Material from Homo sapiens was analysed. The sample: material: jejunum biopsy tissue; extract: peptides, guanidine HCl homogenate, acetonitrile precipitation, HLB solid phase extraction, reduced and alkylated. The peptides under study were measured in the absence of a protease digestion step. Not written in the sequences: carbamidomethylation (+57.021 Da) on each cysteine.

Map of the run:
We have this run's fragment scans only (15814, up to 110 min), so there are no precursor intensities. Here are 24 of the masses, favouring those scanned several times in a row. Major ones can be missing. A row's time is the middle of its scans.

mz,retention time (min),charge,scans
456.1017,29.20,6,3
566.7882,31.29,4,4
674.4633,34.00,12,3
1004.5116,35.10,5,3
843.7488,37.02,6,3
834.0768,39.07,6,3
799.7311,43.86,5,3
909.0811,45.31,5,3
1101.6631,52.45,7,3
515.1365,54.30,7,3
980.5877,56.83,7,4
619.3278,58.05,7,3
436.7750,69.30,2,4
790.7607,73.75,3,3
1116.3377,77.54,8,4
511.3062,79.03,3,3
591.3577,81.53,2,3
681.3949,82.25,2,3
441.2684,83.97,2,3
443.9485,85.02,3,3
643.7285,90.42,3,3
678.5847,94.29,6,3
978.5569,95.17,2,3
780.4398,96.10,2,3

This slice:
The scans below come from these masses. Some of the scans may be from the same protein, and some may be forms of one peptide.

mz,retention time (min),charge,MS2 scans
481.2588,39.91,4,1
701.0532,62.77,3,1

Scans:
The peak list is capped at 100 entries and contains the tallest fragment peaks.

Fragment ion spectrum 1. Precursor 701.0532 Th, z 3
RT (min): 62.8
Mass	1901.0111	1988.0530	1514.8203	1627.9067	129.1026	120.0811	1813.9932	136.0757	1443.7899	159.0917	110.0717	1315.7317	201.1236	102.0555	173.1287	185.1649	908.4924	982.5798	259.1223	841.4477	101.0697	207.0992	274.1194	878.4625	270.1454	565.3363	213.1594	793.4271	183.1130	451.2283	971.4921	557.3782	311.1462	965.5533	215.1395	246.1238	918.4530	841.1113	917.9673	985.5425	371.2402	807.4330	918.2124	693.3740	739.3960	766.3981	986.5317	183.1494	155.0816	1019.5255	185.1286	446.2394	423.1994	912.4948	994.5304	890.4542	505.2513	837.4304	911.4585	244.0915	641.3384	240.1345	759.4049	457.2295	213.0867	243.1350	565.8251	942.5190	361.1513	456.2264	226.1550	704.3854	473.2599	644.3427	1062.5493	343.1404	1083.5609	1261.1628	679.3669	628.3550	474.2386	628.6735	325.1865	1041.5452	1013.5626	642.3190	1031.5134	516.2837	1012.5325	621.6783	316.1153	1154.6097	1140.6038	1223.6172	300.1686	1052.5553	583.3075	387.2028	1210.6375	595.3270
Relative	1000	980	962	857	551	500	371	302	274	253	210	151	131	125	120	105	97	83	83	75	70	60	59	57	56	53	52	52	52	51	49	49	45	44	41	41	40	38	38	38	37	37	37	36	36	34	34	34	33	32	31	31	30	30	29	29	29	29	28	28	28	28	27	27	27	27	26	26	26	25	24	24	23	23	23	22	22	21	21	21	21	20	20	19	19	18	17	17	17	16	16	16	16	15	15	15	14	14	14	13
Peaks accounted for: 101.0697 immonium Q, 120.0811 immonium F, 159.0917 immonium W, 173.1287 a2, 183.1130 b2-H2O, 185.1286 int. LA, 201.1236 b2, 246.1238 int. SW-CO, 270.1454 b3-H2O, 274.1194 int. SW, 300.1686 int. WL, 343.1404 int. SSW-H2O, 361.1513 int. SSW, 387.2028 int. SWL, 446.2394 a4, 456.2264 b4-H2O, 474.2386 b4, 965.5533 y9-NH3, 982.5798 y9, 994.5304 y17 2+, 1315.7317 y11, 1443.7899 y12, 1514.8203 y13, 1627.9067 y14, 1813.9932 y15, 1901.0111 y16, 1988.0530 y17
Peptide matches: {"ISSWLAQWFPRTPARSVV": 0.99}

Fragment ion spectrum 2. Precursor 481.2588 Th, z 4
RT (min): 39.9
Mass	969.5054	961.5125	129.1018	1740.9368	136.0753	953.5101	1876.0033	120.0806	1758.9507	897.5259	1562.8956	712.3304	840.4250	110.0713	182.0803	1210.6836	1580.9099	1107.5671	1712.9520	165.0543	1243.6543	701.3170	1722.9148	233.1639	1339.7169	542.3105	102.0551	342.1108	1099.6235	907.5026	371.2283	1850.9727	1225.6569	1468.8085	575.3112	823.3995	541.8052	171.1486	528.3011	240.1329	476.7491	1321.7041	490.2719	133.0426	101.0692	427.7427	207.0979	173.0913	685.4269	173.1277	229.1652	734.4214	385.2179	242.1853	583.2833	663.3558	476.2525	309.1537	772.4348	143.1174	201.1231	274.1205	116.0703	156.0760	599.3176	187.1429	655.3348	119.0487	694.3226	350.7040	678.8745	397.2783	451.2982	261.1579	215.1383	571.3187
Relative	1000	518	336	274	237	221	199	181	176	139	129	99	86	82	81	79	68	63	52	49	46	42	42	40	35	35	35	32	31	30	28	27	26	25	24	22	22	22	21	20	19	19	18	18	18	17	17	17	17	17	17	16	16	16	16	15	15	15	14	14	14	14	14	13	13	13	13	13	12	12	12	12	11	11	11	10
Peaks accounted for: 102.0551 immonium E, 133.0426 immonium C(cam), 136.0753 immonium Y, 173.0913 a2, 182.0803 y1, 242.1853 int. IK, 274.1205 int. LC, 342.1108 y2, 371.2283 int. IKE, 385.2179 int. RDI, 427.7427 b7 2+, 476.2525 b8-H2O 2+, 476.7491 prec-H2O 4+, 541.8052 b9 2+, 571.3187 a5, 583.2833 y4, 599.3176 b5, 694.3226 y5-H2O, 712.3304 y5, 734.4214 b12 2+, 823.3995 y6-NH3, 840.4250 y6, 953.5101 y7, 961.5125 prec 2+, 969.5054 b8, 1210.6836 b10, 1321.7041 b11-H2O, 1339.7169 b11, 1562.8956 b13-H2O, 1580.9099 b13, 1712.9520 a14, 1722.9148 b14-H2O, 1740.9368 b14, 1850.9727 y14
Peptide matches: {"AEREIVRDIKEKLCY": 0.99}

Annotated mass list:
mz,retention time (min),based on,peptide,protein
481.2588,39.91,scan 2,AEREIVRDIKEKLCY,ACTB (or a close relative)
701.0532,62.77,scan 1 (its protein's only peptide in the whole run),ISSWLAQWFPRTPARSVV,CISD3 (rests on one peptide)